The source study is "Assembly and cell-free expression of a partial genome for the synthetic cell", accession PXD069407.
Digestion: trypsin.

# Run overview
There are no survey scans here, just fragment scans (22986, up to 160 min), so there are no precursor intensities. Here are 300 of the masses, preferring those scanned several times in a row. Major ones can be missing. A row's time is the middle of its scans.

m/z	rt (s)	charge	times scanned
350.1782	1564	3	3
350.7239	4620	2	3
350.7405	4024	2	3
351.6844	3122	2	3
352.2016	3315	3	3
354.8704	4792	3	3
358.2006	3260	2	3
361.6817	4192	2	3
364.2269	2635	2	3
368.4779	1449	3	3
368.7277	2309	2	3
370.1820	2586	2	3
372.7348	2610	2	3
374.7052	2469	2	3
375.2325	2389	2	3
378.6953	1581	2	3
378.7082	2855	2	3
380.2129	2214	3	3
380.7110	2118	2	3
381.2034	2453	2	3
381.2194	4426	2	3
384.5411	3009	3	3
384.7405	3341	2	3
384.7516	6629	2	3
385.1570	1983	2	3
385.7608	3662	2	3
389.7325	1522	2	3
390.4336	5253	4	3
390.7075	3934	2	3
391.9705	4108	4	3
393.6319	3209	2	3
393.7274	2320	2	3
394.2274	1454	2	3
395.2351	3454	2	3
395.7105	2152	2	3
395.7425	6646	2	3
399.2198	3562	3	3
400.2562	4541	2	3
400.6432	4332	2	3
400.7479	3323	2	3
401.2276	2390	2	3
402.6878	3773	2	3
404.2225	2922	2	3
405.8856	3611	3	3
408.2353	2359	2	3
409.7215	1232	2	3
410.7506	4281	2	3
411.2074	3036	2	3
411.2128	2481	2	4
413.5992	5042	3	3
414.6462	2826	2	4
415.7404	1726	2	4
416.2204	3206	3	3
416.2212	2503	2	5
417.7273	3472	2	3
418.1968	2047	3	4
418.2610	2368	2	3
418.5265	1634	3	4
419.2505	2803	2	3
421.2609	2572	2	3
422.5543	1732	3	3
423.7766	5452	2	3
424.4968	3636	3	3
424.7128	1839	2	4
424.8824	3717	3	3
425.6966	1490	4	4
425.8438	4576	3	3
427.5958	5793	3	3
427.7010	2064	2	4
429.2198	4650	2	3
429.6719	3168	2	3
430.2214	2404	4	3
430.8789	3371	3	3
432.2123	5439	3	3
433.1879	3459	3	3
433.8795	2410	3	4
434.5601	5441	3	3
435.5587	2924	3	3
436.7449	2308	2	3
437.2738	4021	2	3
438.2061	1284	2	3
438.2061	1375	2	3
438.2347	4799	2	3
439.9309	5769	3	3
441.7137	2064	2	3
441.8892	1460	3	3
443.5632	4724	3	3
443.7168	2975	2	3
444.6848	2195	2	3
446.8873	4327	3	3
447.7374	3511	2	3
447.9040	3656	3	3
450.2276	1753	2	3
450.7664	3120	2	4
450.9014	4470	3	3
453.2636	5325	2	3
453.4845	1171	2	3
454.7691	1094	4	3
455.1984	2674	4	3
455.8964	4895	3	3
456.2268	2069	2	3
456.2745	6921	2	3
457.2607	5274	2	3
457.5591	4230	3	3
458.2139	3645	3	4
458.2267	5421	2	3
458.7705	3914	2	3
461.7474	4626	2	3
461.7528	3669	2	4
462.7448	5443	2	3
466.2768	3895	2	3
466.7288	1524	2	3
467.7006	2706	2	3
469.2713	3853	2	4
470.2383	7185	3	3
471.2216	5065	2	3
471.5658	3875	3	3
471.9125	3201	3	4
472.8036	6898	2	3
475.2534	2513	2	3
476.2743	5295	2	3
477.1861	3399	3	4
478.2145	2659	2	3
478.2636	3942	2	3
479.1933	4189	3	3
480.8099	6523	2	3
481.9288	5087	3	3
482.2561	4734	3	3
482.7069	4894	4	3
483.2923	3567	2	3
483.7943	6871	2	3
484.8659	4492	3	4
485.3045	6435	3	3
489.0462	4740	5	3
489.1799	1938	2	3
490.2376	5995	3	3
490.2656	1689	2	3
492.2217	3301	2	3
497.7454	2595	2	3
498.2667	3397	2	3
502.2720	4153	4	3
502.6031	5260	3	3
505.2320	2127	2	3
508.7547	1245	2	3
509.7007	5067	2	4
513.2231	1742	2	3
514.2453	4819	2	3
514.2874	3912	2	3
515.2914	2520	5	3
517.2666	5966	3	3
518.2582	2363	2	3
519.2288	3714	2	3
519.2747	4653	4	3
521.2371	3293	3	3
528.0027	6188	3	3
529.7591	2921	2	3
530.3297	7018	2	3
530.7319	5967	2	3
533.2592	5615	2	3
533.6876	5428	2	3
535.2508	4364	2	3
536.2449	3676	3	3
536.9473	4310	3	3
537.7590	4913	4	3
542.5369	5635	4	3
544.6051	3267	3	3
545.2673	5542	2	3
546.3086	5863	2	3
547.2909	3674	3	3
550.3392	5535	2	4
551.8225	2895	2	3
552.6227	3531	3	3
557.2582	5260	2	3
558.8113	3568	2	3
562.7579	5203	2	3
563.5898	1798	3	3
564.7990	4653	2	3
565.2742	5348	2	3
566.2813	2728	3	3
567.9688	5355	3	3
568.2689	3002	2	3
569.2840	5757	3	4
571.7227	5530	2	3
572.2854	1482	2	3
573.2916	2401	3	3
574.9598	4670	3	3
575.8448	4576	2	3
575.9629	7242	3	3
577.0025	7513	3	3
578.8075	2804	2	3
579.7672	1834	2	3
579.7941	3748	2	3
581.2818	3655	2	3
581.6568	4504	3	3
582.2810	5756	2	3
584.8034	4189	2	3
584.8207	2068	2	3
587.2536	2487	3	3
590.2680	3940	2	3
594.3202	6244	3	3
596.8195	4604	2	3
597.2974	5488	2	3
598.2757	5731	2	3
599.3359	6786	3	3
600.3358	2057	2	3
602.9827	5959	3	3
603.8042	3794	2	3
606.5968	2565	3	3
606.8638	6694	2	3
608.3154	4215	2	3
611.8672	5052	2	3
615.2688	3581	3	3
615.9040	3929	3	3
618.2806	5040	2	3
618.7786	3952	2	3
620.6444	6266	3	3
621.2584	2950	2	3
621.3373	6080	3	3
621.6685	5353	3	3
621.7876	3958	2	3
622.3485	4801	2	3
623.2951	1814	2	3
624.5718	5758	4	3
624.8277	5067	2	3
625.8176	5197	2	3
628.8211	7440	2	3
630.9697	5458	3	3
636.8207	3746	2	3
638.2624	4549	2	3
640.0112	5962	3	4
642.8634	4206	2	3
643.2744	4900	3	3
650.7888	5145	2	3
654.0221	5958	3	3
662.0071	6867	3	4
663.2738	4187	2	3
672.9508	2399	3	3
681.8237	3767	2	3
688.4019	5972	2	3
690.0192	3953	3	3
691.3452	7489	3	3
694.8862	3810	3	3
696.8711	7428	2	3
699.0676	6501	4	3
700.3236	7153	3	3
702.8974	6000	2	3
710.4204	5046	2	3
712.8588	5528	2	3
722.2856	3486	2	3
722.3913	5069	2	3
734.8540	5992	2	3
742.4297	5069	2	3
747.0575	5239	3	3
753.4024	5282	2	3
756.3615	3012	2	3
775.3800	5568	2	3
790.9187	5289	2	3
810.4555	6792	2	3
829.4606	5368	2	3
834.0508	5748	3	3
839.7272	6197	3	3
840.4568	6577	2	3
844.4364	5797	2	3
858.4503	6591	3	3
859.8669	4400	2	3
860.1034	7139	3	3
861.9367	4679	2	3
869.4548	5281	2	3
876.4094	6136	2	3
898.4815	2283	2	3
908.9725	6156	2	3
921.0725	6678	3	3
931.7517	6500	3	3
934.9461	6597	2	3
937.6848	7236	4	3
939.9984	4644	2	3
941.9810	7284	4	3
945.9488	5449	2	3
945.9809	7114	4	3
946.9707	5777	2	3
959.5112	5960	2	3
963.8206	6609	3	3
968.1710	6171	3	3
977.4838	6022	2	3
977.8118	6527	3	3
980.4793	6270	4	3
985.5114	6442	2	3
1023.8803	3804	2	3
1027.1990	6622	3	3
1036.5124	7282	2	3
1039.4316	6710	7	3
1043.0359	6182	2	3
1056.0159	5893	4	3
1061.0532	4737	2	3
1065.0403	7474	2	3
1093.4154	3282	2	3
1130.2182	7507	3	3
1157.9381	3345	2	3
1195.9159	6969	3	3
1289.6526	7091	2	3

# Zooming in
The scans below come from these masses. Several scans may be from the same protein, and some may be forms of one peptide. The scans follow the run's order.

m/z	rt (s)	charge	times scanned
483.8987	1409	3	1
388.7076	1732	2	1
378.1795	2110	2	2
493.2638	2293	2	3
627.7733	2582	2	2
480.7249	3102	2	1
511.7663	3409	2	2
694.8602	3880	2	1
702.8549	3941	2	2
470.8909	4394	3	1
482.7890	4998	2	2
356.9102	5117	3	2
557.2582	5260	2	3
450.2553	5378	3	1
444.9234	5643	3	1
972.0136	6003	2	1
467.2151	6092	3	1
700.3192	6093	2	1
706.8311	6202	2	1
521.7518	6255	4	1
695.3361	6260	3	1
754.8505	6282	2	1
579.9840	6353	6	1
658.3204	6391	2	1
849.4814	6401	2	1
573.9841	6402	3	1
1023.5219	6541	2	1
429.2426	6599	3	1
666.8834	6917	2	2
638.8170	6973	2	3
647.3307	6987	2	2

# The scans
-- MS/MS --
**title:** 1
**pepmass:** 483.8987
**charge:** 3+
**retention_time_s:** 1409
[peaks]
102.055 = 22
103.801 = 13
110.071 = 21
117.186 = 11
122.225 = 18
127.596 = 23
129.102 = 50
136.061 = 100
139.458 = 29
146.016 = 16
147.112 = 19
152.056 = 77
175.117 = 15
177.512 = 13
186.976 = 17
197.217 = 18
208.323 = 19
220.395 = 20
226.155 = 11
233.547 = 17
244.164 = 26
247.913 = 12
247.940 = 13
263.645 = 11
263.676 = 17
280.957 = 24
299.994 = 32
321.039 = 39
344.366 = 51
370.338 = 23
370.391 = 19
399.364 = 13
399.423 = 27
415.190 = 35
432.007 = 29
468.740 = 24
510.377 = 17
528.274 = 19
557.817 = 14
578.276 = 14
Peak labels: imm(E) at 102.055 | y1-H2O at 129.102 | y1 at 147.112 | b3 at 415.190 | b4 at 528.274 | y5 at 578.276
Top hit: REELNETNSETK
Probability correct: 0.55
Source protein: DNA-directed RNA polymerase subunit beta' (rpoC, P0A8T8, Escherichia coli), if the peptide is right

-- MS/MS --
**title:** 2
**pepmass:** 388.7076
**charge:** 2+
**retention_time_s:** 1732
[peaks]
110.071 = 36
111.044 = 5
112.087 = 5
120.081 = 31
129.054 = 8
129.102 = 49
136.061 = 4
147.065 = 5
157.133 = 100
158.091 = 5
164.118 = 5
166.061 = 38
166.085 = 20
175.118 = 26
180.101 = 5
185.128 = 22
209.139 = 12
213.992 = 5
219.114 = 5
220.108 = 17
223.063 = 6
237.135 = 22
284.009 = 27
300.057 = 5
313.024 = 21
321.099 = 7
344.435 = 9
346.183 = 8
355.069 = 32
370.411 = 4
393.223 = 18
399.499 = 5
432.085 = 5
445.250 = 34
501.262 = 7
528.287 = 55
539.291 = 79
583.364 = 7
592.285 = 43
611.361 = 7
Peak labels: imm(R-NH3) at 112.087 | a2 at 157.133 | y1-NH3 at 158.091 | y1 at 175.118 | b2 at 185.128 | y3 at 346.183 | y4 at 445.250 | y5-CH4SO at 528.287 | y5 at 592.285
Top hit: AIM(+15.99)VNGR
Probability correct: 0.99
Source protein: Small ribosomal subunit protein uS4 (rpsD, P0A7W0, Escherichia coli)

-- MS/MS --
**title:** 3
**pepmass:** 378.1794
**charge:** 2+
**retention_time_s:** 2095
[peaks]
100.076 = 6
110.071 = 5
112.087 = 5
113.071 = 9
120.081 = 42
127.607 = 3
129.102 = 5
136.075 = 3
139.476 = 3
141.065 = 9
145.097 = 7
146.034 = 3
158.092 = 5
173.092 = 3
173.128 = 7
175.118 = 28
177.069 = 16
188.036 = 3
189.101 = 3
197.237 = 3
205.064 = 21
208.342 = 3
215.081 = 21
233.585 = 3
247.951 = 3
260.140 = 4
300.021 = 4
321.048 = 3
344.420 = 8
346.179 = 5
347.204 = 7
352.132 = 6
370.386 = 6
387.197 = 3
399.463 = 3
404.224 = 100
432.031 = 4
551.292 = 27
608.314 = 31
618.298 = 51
Peak labels: imm(R-NH3) at 112.087 | imm(F) at 120.081 | b2-CH4SO at 141.065 | int AT-CO at 145.097 | y1-NH3 at 158.092 | int AT at 173.092 | y1 at 175.118 | a2 at 177.069 | b2 at 205.064 | precursor-CH4SO 2+ at 346.179 | y3 at 347.204 | b3 at 352.132 | y4-NH3 at 387.197 | y4 at 404.224 | y5 at 551.292 | y6 at 608.314
Top hit: M(+15.99)GFGATR
Probability correct: 0.99
Source protein: Small ribosomal subunit protein uS4 (rpsD, P0A7W0, Escherichia coli)

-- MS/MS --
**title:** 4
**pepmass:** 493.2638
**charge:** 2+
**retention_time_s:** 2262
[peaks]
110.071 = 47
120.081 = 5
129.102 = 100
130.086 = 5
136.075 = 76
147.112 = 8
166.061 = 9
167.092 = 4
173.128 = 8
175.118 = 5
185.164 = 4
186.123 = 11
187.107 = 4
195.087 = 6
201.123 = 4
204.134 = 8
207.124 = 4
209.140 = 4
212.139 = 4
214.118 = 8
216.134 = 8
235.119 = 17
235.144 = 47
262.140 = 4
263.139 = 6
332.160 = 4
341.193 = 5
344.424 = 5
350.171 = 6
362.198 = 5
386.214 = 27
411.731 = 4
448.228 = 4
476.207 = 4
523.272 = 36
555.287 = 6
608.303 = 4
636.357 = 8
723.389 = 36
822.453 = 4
Peak labels: imm(H) at 110.071 | imm(Y) at 136.075 | int HG-CO at 167.092 | int SI-CO at 173.128 | y1 at 175.118 | int VS at 187.107 | int HG at 195.087 | int SI at 201.123 | a2 at 235.144 | y5 2+ at 262.140 | b2 at 263.139 | b3-H2O at 332.160 | b3 at 350.171 | y7 2+ at 362.198 | y4 at 386.214 | y8 2+ at 411.731 | y5 at 523.272 | y6 at 636.357 | y7 at 723.389 | y8 at 822.453
Top hit: YVSIHGGPR
Probability correct: 0.75

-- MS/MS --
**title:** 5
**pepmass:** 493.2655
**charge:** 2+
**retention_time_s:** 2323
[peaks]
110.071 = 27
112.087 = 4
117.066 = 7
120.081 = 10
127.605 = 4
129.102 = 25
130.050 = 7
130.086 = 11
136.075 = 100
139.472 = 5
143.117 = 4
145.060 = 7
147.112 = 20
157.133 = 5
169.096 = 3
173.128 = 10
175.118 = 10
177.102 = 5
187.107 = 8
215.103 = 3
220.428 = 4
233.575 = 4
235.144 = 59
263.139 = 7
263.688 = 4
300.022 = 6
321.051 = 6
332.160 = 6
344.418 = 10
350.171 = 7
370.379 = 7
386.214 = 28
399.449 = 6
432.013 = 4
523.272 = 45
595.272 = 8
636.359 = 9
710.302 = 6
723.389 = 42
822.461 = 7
Peak labels: imm(H) at 110.071 | imm(R-NH3) at 112.087 | imm(Y) at 136.075 | int VS-H2O at 169.096 | y1 at 175.118 | int VS at 187.107 | a2 at 235.144 | b2 at 263.139 | b3-H2O at 332.160 | b3 at 350.171 | y4 at 386.214 | y5 at 523.272 | y6 at 636.359 | y7 at 723.389 | y8 at 822.461
Top hit: YVSIHGGPR
Probability correct: 0.75

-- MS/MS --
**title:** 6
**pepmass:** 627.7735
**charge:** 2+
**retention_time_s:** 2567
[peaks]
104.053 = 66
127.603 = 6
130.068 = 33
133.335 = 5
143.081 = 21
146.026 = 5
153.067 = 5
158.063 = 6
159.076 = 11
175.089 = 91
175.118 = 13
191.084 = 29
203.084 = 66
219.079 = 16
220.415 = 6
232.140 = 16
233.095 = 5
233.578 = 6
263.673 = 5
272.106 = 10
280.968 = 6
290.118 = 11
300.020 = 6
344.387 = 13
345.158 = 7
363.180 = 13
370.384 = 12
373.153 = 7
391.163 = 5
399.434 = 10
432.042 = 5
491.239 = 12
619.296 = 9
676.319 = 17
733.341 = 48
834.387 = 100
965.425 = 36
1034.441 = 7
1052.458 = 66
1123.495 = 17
Peak labels: no ion series assigned
Top hit: no peptide assigned

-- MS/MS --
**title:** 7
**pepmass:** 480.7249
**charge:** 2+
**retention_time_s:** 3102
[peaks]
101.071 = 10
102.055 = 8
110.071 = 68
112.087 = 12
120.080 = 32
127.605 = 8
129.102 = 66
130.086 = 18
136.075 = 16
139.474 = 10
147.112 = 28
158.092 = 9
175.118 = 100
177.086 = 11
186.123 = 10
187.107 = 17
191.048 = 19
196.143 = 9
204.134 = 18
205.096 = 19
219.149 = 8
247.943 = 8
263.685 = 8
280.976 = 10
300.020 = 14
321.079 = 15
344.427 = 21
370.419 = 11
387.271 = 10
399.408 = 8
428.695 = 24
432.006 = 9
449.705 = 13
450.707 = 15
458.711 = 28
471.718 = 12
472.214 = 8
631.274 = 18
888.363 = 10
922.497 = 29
Peak labels: no ion series assigned
Top hit: unidentified

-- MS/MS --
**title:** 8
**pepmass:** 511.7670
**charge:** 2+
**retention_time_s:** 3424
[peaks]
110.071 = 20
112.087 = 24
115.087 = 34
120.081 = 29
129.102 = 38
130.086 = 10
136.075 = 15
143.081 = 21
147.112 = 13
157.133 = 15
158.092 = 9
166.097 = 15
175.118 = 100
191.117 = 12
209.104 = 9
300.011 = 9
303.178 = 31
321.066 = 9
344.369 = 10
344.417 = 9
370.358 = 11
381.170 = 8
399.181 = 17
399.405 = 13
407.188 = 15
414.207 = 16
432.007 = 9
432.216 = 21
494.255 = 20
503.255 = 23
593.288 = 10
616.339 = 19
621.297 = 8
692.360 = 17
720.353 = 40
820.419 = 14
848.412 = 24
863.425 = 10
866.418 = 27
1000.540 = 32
Peak labels: imm(R-NH3) at 112.087 | a2 at 115.087 | b2 at 143.081 | y1-NH3 at 158.092 | y1 at 175.118 | y2 at 303.178 | b4 at 407.188 | y3-H2O at 414.207 | y3 at 432.216 | y4 at 503.255 | y5 at 616.339 | a7 at 692.360 | b7 at 720.353 | a8 at 820.419 | b8 at 848.412 | y7-NH3 at 863.425
Top hit: AALELAEQR + a sodium ion in place of a proton (+21.982 Da) (site open)
Probability correct: 0.90
Source protein: Small ribosomal subunit protein uS4 (rpsD, P0A7W0, Escherichia coli)

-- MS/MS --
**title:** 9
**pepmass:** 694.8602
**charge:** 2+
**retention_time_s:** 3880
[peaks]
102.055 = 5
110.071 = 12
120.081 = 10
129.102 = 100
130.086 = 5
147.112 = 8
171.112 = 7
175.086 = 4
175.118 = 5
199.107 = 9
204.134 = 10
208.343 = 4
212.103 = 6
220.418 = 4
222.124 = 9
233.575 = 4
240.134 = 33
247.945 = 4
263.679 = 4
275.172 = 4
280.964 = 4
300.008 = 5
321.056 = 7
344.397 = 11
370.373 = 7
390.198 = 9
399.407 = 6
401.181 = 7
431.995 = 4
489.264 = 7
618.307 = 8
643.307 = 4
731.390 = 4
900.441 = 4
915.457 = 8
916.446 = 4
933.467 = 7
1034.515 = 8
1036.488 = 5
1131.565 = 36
Peak labels: a1 at 102.055 | y1-H2O at 129.102 | y1-NH3 at 130.086 | y1 at 147.112 | y2 at 204.134 | b2-H2O at 240.134 | y3 at 275.172 | y4 at 390.198 | int PTW(+15.99) at 401.181 | y5 at 489.264 | y6 at 618.307 | int PTW(+15.99)LE at 643.307 | y7 at 731.390 | b7 at 900.441 | y8-H2O at 915.457 | y8-NH3 at 916.446 | y8 at 933.467 | y9 at 1034.515 | y10 at 1131.565
Top hit: EKPTW(+15.99)LEVDAGK
Probability correct: 0.90
Source protein: Small ribosomal subunit protein uS4 (rpsD, P0A7W0, Escherichia coli)

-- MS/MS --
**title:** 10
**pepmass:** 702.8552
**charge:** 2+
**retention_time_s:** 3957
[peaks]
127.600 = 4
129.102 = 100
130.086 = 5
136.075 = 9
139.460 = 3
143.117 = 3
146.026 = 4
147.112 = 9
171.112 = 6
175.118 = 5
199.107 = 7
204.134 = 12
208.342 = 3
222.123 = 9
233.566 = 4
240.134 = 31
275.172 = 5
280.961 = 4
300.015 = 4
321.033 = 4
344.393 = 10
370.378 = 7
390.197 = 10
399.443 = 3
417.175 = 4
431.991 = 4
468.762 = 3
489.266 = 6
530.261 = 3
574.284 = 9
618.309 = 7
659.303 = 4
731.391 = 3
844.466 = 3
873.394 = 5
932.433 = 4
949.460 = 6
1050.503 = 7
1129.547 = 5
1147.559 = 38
Against scan 9, the neutral mass is about 15.99 Da heavier. Shared peaks include that scan's y1, y2, y3, y4, y5, y6 and y7. Moved by the same mass: scan 9's y8 to 949.460, y9 to 1050.503, y10 to 1147.559.
Peak labels: y1-H2O at 129.102 | y1-NH3 at 130.086 | y1 at 147.112 | int PT-CO at 171.112 | int PT at 199.107 | y2 at 204.134 | b2-H2O at 240.134 | y3 at 275.172 | y4 at 390.197 | int PTW(+31.99) at 417.175 | y5 at 489.266 | int PTW(+31.99)L at 530.261 | y10 2+ at 574.284 | y6 at 618.309 | int PTW(+31.99)LE at 659.303 | y7 at 731.391 | y8-NH3 at 932.433 | y8 at 949.460 | y9 at 1050.503 | y10-H2O at 1129.547 | y10 at 1147.559
Top hit: EKPTW(+31.99)LEVDAGK
Probability correct: 0.90
Source protein: Small ribosomal subunit protein uS4 (rpsD, P0A7W0, Escherichia coli)

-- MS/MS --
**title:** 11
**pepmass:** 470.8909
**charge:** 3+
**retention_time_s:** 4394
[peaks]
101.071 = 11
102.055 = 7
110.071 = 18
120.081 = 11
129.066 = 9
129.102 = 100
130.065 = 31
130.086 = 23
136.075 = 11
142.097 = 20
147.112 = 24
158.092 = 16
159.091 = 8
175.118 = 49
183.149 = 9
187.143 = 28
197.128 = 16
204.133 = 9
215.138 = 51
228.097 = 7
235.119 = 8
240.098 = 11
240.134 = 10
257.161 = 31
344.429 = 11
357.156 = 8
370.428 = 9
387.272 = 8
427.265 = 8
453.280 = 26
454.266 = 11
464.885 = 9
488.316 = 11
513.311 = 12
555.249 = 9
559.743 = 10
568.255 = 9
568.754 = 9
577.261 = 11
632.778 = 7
Peak labels: a1 at 102.055 | y1-H2O at 129.102 | y1-NH3 at 130.086 | y1 at 147.112 | imm(W) at 159.091 | y2 at 204.133 | b2-H2O at 240.134 | y3-H2O at 257.161 | precursor-H2O 3+ at 464.885 | b9-H2O 2+ at 559.743 | y10-H2O 2+ at 568.255 | b9 2+ at 568.754 | y10 2+ at 577.261 | b11 2+ at 632.778
Top hit: EKPTWLEVDAGK with a calcium ion in place of two protons (+37.947 Da) (unlocalised)
Probability correct: 0.40
Source protein: Small ribosomal subunit protein uS4 (rpsD, P0A7W0, Escherichia coli), if the peptide is right

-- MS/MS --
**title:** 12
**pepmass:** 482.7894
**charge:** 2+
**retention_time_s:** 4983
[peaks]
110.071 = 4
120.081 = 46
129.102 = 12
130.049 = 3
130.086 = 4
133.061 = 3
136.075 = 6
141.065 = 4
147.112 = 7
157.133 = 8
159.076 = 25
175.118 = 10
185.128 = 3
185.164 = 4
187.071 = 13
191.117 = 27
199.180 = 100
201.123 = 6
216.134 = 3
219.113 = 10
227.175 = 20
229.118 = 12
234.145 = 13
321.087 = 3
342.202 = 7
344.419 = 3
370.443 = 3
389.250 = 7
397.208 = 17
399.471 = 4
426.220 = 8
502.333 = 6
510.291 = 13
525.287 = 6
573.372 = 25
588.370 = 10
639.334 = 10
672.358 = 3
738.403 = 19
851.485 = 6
Peak labels: y1-H2O at 129.102 | y1-NH3 at 130.086 | imm(Y) at 136.075 | y1 at 147.112 | a2 at 199.180 | int VE-CO at 201.123 | y2-H2O at 216.134 | b2 at 227.175 | int VE at 229.118 | y2 at 234.145 | int IVE at 342.202 | y3 at 397.208 | y4 at 510.291 | y5 at 639.334 | y6 at 738.403 | y7 at 851.485
Top hit: LIVELYSK
Probability correct: 0.99
Source protein: Small ribosomal subunit protein uS4 (rpsD, P0A7W0, Escherichia coli)

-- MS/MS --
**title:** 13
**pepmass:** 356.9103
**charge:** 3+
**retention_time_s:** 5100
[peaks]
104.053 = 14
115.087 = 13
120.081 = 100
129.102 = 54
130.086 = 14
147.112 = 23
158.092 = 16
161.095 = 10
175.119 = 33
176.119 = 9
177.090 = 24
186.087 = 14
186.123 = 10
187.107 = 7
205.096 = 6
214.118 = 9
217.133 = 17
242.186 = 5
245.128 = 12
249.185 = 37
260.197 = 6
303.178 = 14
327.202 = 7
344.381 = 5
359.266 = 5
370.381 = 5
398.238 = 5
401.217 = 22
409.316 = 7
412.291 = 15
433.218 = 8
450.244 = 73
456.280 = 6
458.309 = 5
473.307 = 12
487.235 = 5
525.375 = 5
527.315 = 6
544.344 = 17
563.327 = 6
Peak labels: y1-H2O at 129.102 | y1-NH3 at 130.086 | y1 at 147.112 | b2 at 242.186 | y2 at 260.197 | y3 at 359.266 | b4 at 412.291 | y4-NH3 at 456.280 | y4 at 473.307 | b5 at 525.375 | y5-NH3 at 527.315 | y5 at 544.344
Top hit: LKVAIANVLK
Probability correct: 0.99
Source protein: Small ribosomal subunit protein uS8 (rpsH, P0A7W9, Escherichia coli)

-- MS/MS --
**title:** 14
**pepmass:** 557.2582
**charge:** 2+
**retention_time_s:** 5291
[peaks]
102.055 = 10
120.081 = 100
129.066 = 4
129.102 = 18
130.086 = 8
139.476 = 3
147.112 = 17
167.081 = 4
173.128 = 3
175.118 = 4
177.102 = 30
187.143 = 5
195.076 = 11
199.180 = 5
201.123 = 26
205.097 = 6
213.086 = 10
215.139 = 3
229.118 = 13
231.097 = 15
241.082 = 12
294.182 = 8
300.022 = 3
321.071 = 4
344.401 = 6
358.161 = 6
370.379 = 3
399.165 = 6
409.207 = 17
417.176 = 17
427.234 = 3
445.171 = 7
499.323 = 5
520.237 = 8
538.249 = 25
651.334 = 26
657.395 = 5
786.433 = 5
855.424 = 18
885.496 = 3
Peak labels: a1 at 102.055 | imm(F) at 120.081 | y1-H2O at 129.102 | y1-NH3 at 130.086 | y1 at 147.112 | int GF-CO at 177.102 | int GF at 205.097 | a2 at 231.097 | b2-H2O at 241.082 | y2 at 294.182 | int IED at 358.161 | y3 at 409.207 | b4-H2O at 445.171 | y4-H2O at 520.237 | y4 at 538.249 | y5 at 651.334 | y7 at 855.424
Top hit: EEGFIEDFK
Probability correct: 0.99
Source protein: Small ribosomal subunit protein uS8 (rpsH, P0A7W9, Escherichia coli)

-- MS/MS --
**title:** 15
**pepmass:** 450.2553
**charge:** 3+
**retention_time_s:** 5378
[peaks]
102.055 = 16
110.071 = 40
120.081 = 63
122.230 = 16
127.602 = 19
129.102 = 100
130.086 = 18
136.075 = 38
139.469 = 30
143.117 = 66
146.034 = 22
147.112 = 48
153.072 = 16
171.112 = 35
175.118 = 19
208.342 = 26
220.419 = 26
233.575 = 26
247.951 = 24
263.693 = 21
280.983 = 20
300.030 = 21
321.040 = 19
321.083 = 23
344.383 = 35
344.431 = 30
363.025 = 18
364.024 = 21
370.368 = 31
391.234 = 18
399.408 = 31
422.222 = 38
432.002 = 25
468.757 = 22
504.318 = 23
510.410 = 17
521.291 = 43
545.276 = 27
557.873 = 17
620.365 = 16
Peak labels: y1-H2O at 129.102 | y1-NH3 at 130.086 | y1 at 147.112 | y4 at 422.222 | y5 at 521.291 | b6 at 545.276 | y6 at 620.365
Top hit: VM(+15.99)AGLGIAVVSTSK
Probability correct: 0.90
Source protein: Small ribosomal subunit protein uS8 (rpsH, P0A7W9, Escherichia coli)

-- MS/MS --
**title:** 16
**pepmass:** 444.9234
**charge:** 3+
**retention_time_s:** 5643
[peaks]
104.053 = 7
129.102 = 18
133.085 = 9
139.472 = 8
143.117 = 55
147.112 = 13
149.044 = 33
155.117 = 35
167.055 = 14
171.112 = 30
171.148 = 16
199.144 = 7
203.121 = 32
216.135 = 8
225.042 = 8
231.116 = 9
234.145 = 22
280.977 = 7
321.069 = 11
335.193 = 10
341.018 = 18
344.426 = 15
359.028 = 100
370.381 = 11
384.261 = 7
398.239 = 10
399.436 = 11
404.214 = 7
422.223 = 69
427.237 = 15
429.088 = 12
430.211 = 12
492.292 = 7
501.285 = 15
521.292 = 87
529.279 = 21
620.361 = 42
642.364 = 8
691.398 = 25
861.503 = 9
Relative to scan 15, this peptide measures about 16.00 Da lighter. Recurring here: that scan's y1, y4, y5 and y6. Shifted by that mass: that scan's b6 to 529.279.
Peak labels: imm(M) at 104.053 | y1-H2O at 129.102 | int GL-CO at 143.117 | y1 at 147.112 | int GL at 171.112 | int VV-CO at 171.148 | int VV at 199.144 | a2 at 203.121 | y2-H2O at 216.135 | b2 at 231.116 | y2 at 234.145 | y3 at 335.193 | y4-H2O at 404.214 | y4 at 422.223 | a6 at 501.285 | y5 at 521.292 | b6 at 529.279 | y6 at 620.361 | b7 at 642.364 | y7 at 691.398 | y9 at 861.503
Top hit: VMAGLGIAVVSTSK
Probability correct: 0.99
Source protein: Small ribosomal subunit protein uS8 (rpsH, P0A7W9, Escherichia coli)

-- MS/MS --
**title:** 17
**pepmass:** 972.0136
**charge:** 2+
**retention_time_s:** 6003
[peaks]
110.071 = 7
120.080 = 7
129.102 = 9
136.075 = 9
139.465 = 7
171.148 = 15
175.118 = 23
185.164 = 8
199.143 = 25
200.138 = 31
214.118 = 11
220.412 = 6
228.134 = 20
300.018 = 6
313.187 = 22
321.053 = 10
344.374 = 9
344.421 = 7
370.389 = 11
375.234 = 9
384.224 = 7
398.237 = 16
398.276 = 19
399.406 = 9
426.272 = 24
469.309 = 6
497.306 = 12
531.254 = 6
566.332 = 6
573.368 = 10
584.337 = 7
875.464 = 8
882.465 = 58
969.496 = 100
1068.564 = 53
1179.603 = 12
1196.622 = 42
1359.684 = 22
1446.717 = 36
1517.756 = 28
Peak labels: imm(Y) at 136.075 | a2 at 171.148 | y1 at 175.118 | b2 at 199.143 | int NI-CO at 200.138 | int VN at 214.118 | int NI at 228.134 | b3 at 313.187 | y3 at 375.234 | int VNIA at 398.237 | a4 at 398.276 | b4 at 426.272 | a5 at 469.309 | b5 at 497.306 | b6-H2O at 566.332 | y5 at 573.368 | b6 at 584.337 | b8 at 875.464 | y8 at 882.465 | y9 at 969.496 | y10 at 1068.564 | y11-NH3 at 1179.603 | y11 at 1196.622 | y12 at 1359.684 | y13 at 1446.717 | y14 at 1517.756
Top hit: VVNIASYQVSPN(-17.03)DVVSIR
Probability correct: 0.70
Source protein: Small ribosomal subunit protein uS4 (rpsD, P0A7W0, Escherichia coli), if the peptide is right

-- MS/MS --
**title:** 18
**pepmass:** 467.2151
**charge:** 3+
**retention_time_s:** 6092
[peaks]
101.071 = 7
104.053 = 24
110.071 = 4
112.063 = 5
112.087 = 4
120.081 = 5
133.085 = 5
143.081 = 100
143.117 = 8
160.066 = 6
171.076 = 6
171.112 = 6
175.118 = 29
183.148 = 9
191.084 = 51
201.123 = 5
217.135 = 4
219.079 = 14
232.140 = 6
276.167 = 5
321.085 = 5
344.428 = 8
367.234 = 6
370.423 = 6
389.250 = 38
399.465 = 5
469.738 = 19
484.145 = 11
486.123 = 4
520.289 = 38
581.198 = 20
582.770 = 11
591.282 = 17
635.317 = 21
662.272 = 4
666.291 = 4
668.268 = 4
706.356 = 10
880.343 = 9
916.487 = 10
Peak labels: imm(Q) at 101.071 | imm(M) at 104.053 | imm(R-NH3) at 112.087 | y1 at 175.118 | a2 at 191.084 | b2 at 219.079 | y2 at 276.167 | y3 at 389.250 | b4 at 484.145 | y4 at 520.289 | b5 at 581.198 | y10-NH3 2+ at 582.770 | y10 2+ at 591.282 | y5 at 635.317 | y6 at 706.356 | b8 at 880.343 | y8 at 916.487
Top hit: SMQDPIADMLTR with a sodium ion in place of a proton (+21.982 Da); the site is not settled
Probability correct: 0.90
Source protein: Small ribosomal subunit protein uS8 (rpsH, P0A7W9, Escherichia coli)

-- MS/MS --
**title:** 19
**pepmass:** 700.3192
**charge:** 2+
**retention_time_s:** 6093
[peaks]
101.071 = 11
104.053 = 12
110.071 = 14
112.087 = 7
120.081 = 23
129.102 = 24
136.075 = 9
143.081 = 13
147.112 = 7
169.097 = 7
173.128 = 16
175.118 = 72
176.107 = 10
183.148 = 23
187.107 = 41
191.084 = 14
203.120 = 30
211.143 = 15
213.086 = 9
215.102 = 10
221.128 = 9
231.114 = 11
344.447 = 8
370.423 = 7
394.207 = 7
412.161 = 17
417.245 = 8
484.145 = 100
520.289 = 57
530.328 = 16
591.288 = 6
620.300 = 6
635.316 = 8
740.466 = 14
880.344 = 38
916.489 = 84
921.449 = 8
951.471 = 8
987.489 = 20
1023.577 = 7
Peak labels: imm(Q) at 101.071 | imm(M) at 104.053 | imm(R-NH3) at 112.087 | y1 at 175.118 | int PI-CO at 183.148 | a2 at 191.084 | int PI at 211.143 | b4 at 484.145 | y4 at 520.289 | y5 at 635.316 | b8 at 880.344 | y8 at 916.489
Top hit: SMQDPIADMLTR plus a sodium ion in place of a proton (+21.982 Da), site not determined
Probability correct: 0.40
Source protein: Small ribosomal subunit protein uS8 (rpsH, P0A7W9, Escherichia coli), if the peptide is right

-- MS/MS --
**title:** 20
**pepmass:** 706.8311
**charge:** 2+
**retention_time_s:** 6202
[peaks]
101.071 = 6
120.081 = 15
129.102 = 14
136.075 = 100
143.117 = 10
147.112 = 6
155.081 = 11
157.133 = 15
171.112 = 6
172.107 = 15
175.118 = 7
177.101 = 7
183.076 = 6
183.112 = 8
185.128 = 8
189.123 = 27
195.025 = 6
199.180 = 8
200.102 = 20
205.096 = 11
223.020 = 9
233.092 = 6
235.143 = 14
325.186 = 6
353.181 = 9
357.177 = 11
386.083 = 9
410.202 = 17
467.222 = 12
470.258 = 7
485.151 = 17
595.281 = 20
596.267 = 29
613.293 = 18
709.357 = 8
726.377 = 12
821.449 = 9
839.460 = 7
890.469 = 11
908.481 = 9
Peak labels: a1 at 101.071 | imm(Y) at 136.075 | y2-H2O at 171.112 | a2 at 172.107 | b2-NH3 at 183.076 | y2 at 189.123 | b2 at 200.102 | b4-NH3 at 353.181 | int LGGE at 357.177 | int C(+119.00)Y at 386.083 | b5-NH3 at 410.202 | b6-NH3 at 467.222 | int C(+119.00)YV at 485.151 | b7-H2O at 595.281 | b7-NH3 at 596.267 | b7 at 613.293 | b8-NH3 at 709.357 | b8 at 726.377 | b9-H2O at 821.449 | b9 at 839.460
Top hit: QAGLGGEIIC(+119.00)YVA
Probability correct: 0.40
Source protein: Small ribosomal subunit protein uS8 (rpsH, P0A7W9, Escherichia coli), if the peptide is right

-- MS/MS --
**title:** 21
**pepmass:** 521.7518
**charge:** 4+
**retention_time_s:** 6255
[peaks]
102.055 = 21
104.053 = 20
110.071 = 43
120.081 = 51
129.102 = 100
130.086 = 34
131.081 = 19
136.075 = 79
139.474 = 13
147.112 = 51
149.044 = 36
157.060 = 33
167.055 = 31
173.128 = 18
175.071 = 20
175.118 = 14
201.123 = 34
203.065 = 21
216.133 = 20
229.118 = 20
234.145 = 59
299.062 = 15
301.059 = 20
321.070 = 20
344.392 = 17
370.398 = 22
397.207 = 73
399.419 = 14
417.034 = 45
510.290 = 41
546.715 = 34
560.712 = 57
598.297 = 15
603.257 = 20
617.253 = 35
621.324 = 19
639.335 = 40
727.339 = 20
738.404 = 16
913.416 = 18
Compared with scan 12, this peptide measures about 1119.41 Da heavier. Shared peaks include scan 12's y1, y2, y3, y4, y5 and y6.
Peak labels: imm(E) at 102.055 | imm(H) at 110.071 | y1-H2O at 129.102 | y1-NH3 at 130.086 | imm(Y) at 136.075 | y1 at 147.112 | int LS-CO at 173.128 | a2 at 175.071 | int LS at 201.123 | b2 at 203.065 | y2-H2O at 216.133 | int DL at 229.118 | y2 at 234.145 | y3 at 397.207 | y4 at 510.290 | b10 2+ at 560.712 | b11 2+ at 617.253 | y5-H2O at 621.324 | y5 at 639.335 | y6 at 738.404
Top hit: SDLSADINEHLIVELYSK and a calcium ion in place of two protons (+37.947 Da), position not fixed by the fragments
Probability correct: 0.90
Source protein: Small ribosomal subunit protein uS4 (rpsD, P0A7W0, Escherichia coli)

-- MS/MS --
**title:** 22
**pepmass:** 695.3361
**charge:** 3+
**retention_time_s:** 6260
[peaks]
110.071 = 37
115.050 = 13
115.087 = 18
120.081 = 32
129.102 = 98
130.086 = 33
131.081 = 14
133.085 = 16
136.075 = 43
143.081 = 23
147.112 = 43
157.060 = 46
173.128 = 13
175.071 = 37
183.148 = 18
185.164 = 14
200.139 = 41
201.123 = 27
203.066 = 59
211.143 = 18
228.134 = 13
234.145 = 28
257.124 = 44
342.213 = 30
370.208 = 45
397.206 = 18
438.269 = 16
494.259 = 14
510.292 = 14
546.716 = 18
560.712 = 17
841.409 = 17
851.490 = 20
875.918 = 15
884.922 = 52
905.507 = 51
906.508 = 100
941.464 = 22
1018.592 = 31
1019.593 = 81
Same neutral mass as scan 21, in a different charge state and at about the same time. A modification may sit on another residue here, which would move the fragments between the two sites. The peaks in common include scan 21's b2, b10 2+, y1, y2, y3 and y4.
Peak labels: imm(H) at 110.071 | y1-H2O at 129.102 | y1-NH3 at 130.086 | imm(Y) at 136.075 | y1 at 147.112 | a2 at 175.071 | b2 at 203.066 | y2 at 234.145 | y3 at 397.206 | y4 at 510.292 | b10 2+ at 560.712 | y14 2+ at 841.409 | y7 at 851.490 | y15-H2O 2+ at 875.918 | y15 2+ at 884.922 | y16 2+ at 941.464
Top hit: SDLSADINEHLIVELYSK with a potassium ion in place of a proton (+37.956 Da) (unlocalised)
Probability correct: 0.90
Source protein: Small ribosomal subunit protein uS4 (rpsD, P0A7W0, Escherichia coli)

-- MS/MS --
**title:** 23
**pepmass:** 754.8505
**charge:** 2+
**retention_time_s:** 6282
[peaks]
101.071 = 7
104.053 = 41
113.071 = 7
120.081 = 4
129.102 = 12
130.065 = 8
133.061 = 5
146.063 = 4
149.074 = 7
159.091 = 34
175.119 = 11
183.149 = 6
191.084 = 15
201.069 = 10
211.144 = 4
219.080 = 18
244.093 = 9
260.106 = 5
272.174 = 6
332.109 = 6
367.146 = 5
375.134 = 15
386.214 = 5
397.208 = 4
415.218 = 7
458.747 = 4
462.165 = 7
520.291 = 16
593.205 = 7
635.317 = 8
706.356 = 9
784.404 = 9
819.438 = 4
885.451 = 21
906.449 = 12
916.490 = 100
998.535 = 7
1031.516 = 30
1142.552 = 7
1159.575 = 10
Relative to scan 18, this peptide measures about 109.06 Da heavier. Recurring here: scan 18's y1, y4, y5, y6 and y8. Shifted by that mass: scan 18's b4 to 593.205 (b5 here).
Peak labels: imm(Q) at 101.071 | imm(M) at 104.053 | y1 at 175.119 | int PI-CO at 183.149 | a2 at 191.084 | b2-H2O at 201.069 | int PI at 211.144 | b2 at 219.080 | int QD at 244.093 | int MQ at 260.106 | b3-H2O at 332.109 | int MQD at 375.134 | int DPIA at 397.208 | y8 2+ at 458.747 | int SMQD at 462.165 | y4 at 520.291 | b5 at 593.205 | y5 at 635.317 | y6 at 706.356 | y7 at 819.438 | y8 at 916.490 | y9 at 1031.516 | y10-NH3 at 1142.552 | y10 at 1159.575
Top hit: MSMQDPIADMLTR
Probability correct: 0.99
Source protein: Small ribosomal subunit protein uS8 (rpsH, P0A7W9, Escherichia coli)
Further peaks fit a co-eluting peptide: GMWVDDKWMLITGNNLNPR, charge 3, m/z 754.04; its peaks: y3 at 386.214 | y7 at 784.404 | y8 at 885.451 | y9 at 998.535

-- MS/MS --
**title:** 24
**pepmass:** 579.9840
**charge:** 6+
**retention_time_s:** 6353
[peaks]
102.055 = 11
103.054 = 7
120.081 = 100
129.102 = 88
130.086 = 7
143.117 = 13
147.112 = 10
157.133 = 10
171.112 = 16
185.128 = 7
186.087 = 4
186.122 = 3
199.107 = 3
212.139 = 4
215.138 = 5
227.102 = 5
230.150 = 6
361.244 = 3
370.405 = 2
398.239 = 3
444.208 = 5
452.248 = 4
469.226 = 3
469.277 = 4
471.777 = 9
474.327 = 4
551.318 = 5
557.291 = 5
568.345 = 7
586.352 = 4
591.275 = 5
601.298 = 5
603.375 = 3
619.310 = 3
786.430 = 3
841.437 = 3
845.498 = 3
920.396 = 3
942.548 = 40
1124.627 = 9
Peak labels: imm(E) at 102.055 | imm(F) at 120.081 | y1-H2O at 129.102 | y1-NH3 at 130.086 | a2 at 143.117 | y1 at 147.112 | int AI-CO at 157.133 | b2 at 171.112 | int AI at 185.128 | int AN at 186.087 | int PE-CO at 199.107 | int TK-H2O at 212.139 | int LT at 215.138 | int PE at 227.102 | int TK at 230.150 | y3 at 361.244 | int IANV at 398.239 | int KEEG at 444.208 | b5-NH3 at 452.248 | int PELE at 469.226 | b5 at 469.277 | y8 2+ at 471.777 | y4 at 474.327 | b6-NH3 at 551.318 | b6 at 568.345 | y10 2+ at 586.352 | y5 at 603.375 | y14 2+ at 786.430 | y7 at 845.498 | y8 at 942.548 | b11 at 1124.627
Top hit: VAIANVLKEEGFIEDFKVEGDTKPELELTLK
Probability correct: 0.90
Source protein: Small ribosomal subunit protein uS8 (rpsH, P0A7W9, Escherichia coli)

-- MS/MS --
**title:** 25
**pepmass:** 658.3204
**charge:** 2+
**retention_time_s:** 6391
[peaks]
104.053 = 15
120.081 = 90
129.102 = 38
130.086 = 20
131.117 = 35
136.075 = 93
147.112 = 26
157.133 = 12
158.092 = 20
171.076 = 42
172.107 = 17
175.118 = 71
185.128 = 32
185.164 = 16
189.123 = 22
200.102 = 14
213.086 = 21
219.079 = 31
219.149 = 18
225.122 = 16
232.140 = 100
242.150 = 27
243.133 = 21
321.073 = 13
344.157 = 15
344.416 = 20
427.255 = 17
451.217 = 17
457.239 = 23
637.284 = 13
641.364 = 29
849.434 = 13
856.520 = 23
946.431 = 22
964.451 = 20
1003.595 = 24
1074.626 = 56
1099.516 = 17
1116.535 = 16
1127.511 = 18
Peak labels: no ion series assigned
Top hit: none found

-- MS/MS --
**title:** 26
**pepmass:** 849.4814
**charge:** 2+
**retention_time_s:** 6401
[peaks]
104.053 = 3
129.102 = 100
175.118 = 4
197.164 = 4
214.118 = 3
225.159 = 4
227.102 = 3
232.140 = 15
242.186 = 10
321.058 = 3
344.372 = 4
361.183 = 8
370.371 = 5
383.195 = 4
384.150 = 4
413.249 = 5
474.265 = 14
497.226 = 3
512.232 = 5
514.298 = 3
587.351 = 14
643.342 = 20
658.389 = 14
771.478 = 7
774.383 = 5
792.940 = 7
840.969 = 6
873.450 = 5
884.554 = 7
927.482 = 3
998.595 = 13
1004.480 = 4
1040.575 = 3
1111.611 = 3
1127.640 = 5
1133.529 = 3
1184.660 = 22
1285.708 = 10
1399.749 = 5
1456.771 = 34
Peak labels: y1 at 175.118 | b2-NH3 at 225.159 | y2 at 232.140 | b2 at 242.186 | y3 at 361.183 | b4 at 413.249 | y4 at 474.265 | b5 at 514.298 | y5 at 587.351 | y6 at 658.389 | y7 at 771.478 | y15 2+ at 792.940 | precursor-NH3 2+ at 840.969 | y8 at 884.554 | b9 at 927.482 | y9 at 998.595 | b10 at 1040.575 | b11 at 1111.611 | y10 at 1127.640 | y11 at 1184.660 | y12 at 1285.708 | y13 at 1399.749 | y14 at 1456.771
Top hit: LKGNTGENLLALLEGR
Probability correct: 0.99
Source protein: Small ribosomal subunit protein uS4 (rpsD, P0A7W0, Escherichia coli)
Further peaks fit a co-eluting peptide: TTDVTGTIELPEGVEMVMPGDNIK, charge 3, m/z 849.42; its peaks: y6 at 643.342 | y7 at 774.383 | y8 at 873.450 | y10 at 1133.529

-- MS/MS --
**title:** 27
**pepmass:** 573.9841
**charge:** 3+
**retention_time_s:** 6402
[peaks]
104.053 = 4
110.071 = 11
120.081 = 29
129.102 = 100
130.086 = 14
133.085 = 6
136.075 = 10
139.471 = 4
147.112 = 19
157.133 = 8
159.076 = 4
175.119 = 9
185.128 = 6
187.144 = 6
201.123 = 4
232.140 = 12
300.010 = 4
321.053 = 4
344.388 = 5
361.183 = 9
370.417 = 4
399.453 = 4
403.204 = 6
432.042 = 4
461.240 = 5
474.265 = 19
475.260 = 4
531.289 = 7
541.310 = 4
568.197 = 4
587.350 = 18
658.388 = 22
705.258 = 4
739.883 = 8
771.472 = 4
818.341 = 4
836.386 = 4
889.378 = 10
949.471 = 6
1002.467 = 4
Compared with scan 26, this peptide measures about 21.98 Da heavier. Shared peaks include that scan's y1, y2, y3, y4, y5, y6 and y7. Moved by the same mass: scan 26's b9 to 949.471.
Peak labels: y1 at 175.119 | y2 at 232.140 | y3 at 361.183 | y4 at 474.265 | y5 at 587.350 | y6 at 658.388 | y14 2+ at 739.883 | y7 at 771.472 | b8 at 836.386 | b9 at 949.471
Top hit: LKGNTGENLLALLEGR plus a sodium ion in place of a proton (+21.982 Da), site not determined
Probability correct: 0.90
Source protein: Small ribosomal subunit protein uS4 (rpsD, P0A7W0, Escherichia coli)

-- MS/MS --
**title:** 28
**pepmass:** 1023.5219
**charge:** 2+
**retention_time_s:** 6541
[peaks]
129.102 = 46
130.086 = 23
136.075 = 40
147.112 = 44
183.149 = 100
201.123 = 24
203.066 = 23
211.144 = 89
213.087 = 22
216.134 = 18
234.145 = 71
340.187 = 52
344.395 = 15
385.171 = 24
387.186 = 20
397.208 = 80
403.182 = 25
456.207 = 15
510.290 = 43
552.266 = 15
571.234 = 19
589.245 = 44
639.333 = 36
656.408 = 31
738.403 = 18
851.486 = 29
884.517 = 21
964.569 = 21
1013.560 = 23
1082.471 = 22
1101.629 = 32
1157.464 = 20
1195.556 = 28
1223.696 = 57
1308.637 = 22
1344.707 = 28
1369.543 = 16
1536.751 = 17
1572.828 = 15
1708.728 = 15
Against scan 21, the neutral mass is about 37.95 Da lighter. Recurring here: scan 21's b2, y1, y2, y3, y4, y5 and y6.
Peak labels: y1-H2O at 129.102 | y1-NH3 at 130.086 | imm(Y) at 136.075 | y1 at 147.112 | int LS at 201.123 | b2 at 203.066 | y2-H2O at 216.134 | y2 at 234.145 | b4-H2O at 385.171 | int DLSA at 387.186 | y3 at 397.208 | b4 at 403.182 | b5-H2O at 456.207 | y4 at 510.290 | b6-H2O at 571.234 | b6 at 589.245 | y5 at 639.333 | y6 at 738.403 | y7 at 851.486 | y8 at 964.569 | b10 at 1082.471 | y9 at 1101.629 | b11 at 1195.556 | b12 at 1308.637 | y11 at 1344.707 | b14 at 1536.751 | y13 at 1572.828
Top hit: SDLSADINEHLIVELYSK
Probability correct: 0.99
Source protein: Small ribosomal subunit protein uS4 (rpsD, P0A7W0, Escherichia coli)

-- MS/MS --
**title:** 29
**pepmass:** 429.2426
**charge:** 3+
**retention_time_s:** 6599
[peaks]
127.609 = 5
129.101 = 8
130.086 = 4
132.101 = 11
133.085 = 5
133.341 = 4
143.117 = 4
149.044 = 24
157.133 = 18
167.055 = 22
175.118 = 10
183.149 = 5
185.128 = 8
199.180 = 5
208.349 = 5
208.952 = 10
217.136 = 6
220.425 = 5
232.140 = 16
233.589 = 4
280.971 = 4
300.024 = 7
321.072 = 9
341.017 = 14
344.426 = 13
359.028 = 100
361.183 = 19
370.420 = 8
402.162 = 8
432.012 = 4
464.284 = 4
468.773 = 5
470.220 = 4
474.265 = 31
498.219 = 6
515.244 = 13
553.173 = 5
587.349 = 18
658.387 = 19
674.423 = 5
Relative to scan 26, the neutral mass is about 412.24 Da lighter. Recurring here: scan 26's y1, y2, y3, y4, y5 and y6. Moved by the same mass: that scan's b9 to 515.244 (b5 here).
Peak labels: y1 at 175.118 | y2 at 232.140 | y3 at 361.183 | b4 at 402.162 | y4 at 474.265 | b5-NH3 at 498.219 | b5 at 515.244 | y5 at 587.349 | y6 at 658.387
Top hit: TGENLLALLEGR
Probability correct: 0.99
Source protein: Small ribosomal subunit protein uS4 (rpsD, P0A7W0, Escherichia coli)

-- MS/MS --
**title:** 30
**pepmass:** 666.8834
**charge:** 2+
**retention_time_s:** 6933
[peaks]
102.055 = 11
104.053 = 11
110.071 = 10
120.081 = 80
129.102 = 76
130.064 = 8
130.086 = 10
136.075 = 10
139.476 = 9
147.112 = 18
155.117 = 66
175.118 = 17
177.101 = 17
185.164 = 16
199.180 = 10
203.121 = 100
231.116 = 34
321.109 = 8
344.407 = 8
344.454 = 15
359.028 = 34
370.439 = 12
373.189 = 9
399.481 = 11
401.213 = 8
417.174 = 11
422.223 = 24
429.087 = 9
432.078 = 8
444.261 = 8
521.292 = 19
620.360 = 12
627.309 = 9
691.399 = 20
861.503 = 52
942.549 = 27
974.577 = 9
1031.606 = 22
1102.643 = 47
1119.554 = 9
The same neutral mass as scan 16, at another charge, but 22 min later. Recurring here: that scan's b2, y1, y4, y5, y6, y7 and y9.
Peak labels: imm(M) at 104.053 | y1-H2O at 129.102 | y1-NH3 at 130.086 | y1 at 147.112 | a2 at 203.121 | b2 at 231.116 | int MAGL at 373.189 | y4 at 422.223 | y5 at 521.292 | y6 at 620.360 | y7 at 691.399 | y9 at 861.503 | y10 at 974.577 | y11 at 1031.606 | y12 at 1102.643
Top hit: VMAGLGIAVVSTSK
Probability correct: 0.99
Source protein: Small ribosomal subunit protein uS8 (rpsH, P0A7W9, Escherichia coli)

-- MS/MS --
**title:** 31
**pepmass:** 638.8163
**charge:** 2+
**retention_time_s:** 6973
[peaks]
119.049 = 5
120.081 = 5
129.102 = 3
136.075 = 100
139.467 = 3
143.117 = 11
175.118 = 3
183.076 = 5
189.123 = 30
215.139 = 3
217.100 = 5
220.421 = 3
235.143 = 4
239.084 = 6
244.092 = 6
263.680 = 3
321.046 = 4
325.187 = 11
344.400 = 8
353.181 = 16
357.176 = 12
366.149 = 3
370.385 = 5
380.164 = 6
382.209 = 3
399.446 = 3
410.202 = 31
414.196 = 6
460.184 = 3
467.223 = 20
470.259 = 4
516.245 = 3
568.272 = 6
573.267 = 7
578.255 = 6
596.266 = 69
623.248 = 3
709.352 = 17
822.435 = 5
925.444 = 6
Peak labels: imm(Y) at 136.075 | b2 at 183.076 | y2 at 189.123 | int IC at 217.100 | int GGE at 244.092 | a4 at 325.187 | b4 at 353.181 | int LGGE at 357.176 | int CYV at 366.149 | int ICY at 380.164 | a5 at 382.209 | b5 at 410.202 | b6 at 467.223 | a7 at 568.272 | b7-H2O at 578.255 | b7 at 596.266 | b8 at 709.352 | b9 at 822.435 | b10 at 925.444
Top hit: (-17.03)-QAGLGGEIICYVA
Probability correct: 0.99
Source protein: Small ribosomal subunit protein uS8 (rpsH, P0A7W9, Escherichia coli)

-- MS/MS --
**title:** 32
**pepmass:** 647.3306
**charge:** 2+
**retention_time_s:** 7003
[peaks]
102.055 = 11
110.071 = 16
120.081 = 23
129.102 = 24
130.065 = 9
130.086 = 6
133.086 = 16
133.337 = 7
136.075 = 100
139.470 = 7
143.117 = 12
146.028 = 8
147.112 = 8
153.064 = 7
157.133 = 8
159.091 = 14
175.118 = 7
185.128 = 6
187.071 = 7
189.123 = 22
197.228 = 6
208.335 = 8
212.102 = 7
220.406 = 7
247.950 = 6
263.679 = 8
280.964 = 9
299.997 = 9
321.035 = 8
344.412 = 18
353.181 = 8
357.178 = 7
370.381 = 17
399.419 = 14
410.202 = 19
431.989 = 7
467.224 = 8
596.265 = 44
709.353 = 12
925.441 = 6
Peak labels: imm(E) at 102.055 | imm(Y) at 136.075 | int GE at 187.071 | y2 at 189.123 | b4-NH3 at 353.181 | int LGGE at 357.178 | b5-NH3 at 410.202 | b6-NH3 at 467.224 | b7-NH3 at 596.265 | b8-NH3 at 709.353 | b10-NH3 at 925.441
Top hit: QAGLGGEIICYVA
Probability correct: 0.60
Source protein: Small ribosomal subunit protein uS8 (rpsH, P0A7W9, Escherichia coli), if the peptide is right

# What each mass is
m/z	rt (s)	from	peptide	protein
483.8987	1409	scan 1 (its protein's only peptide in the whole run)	REELNETNSETK (uncertain)	rpoC, if the peptide is right (rests on one peptide)
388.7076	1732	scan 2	AIM(+15.99)VNGR	rpsD
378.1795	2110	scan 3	M(+15.99)GFGATR	rpsD
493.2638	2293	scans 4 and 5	YVSIHGGPR (uncertain)	-
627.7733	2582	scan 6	unassigned	-
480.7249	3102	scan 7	unassigned	-
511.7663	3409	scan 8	AALELAEQR, carrying a sodium ion in place of a proton (+21.982 Da) at an undetermined site	rpsD
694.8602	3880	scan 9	EKPTW(+15.99)LEVDAGK	rpsD
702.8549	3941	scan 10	EKPTW(+31.99)LEVDAGK	rpsD
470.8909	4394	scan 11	EKPTWLEVDAGK plus a calcium ion in place of two protons (+37.947 Da), site not determined (only a guess)	rpsD, if the peptide is right
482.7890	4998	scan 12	LIVELYSK	rpsD
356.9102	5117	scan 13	LKVAIANVLK	rpsH
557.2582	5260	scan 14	EEGFIEDFK	rpsH
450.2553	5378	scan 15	VM(+15.99)AGLGIAVVSTSK	rpsH
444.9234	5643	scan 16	VMAGLGIAVVSTSK	rpsH
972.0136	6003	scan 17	VVNIASYQVSPN(-17.03)DVVSIR (uncertain)	rpsD, if the peptide is right
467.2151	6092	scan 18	SMQDPIADMLTR, carrying a sodium ion in place of a proton (+21.982 Da) at an undetermined site	rpsH
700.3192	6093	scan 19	SMQDPIADMLTR with a sodium ion in place of a proton (+21.982 Da) (unlocalised) (only a guess)	rpsH, if the peptide is right
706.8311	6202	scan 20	QAGLGGEIIC(+119.00)YVA (only a guess)	rpsH, if the peptide is right
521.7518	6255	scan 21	SDLSADINEHLIVELYSK and a calcium ion in place of two protons (+37.947 Da), position not fixed by the fragments	rpsD
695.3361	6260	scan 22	SDLSADINEHLIVELYSK with a potassium ion in place of a proton (+37.956 Da); the site is not settled	rpsD
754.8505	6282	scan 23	MSMQDPIADMLTR	rpsH
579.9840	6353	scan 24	VAIANVLKEEGFIEDFKVEGDTKPELELTLK	rpsH
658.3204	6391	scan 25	unassigned	-
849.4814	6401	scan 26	LKGNTGENLLALLEGR	rpsD
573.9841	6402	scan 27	LKGNTGENLLALLEGR, carrying a sodium ion in place of a proton (+21.982 Da) at an undetermined site	rpsD
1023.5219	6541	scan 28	SDLSADINEHLIVELYSK	rpsD
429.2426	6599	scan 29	TGENLLALLEGR	rpsD
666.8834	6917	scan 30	VMAGLGIAVVSTSK	rpsH
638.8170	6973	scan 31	(-17.03)-QAGLGGEIICYVA	rpsH
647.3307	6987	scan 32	QAGLGGEIICYVA (uncertain)	rpsH, if the peptide is right

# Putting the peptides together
- Scans 2, 3, 8, 9, 10, 12, 21, 22, 26, 27, 28 and 29: 8 peptides of Small ribosomal subunit protein uS4 (rpsD, P0A7W0, Escherichia coli). These scans cover residues 82-97, 105-111, 122-128, 157-177 and 189-206 of its 206 residues. Scans 11 and 17 may belong here too.
- Scans 13, 14, 15, 16, 18, 23, 24, 30 and 31: 7 peptides of Small ribosomal subunit protein uS8 (rpsH, P0A7W9, Escherichia coli). These scans cover residues 1-13, 32-64, 95-108 and 118-130 of its 130 residues. Scans 19, 20 and 32 may belong here too.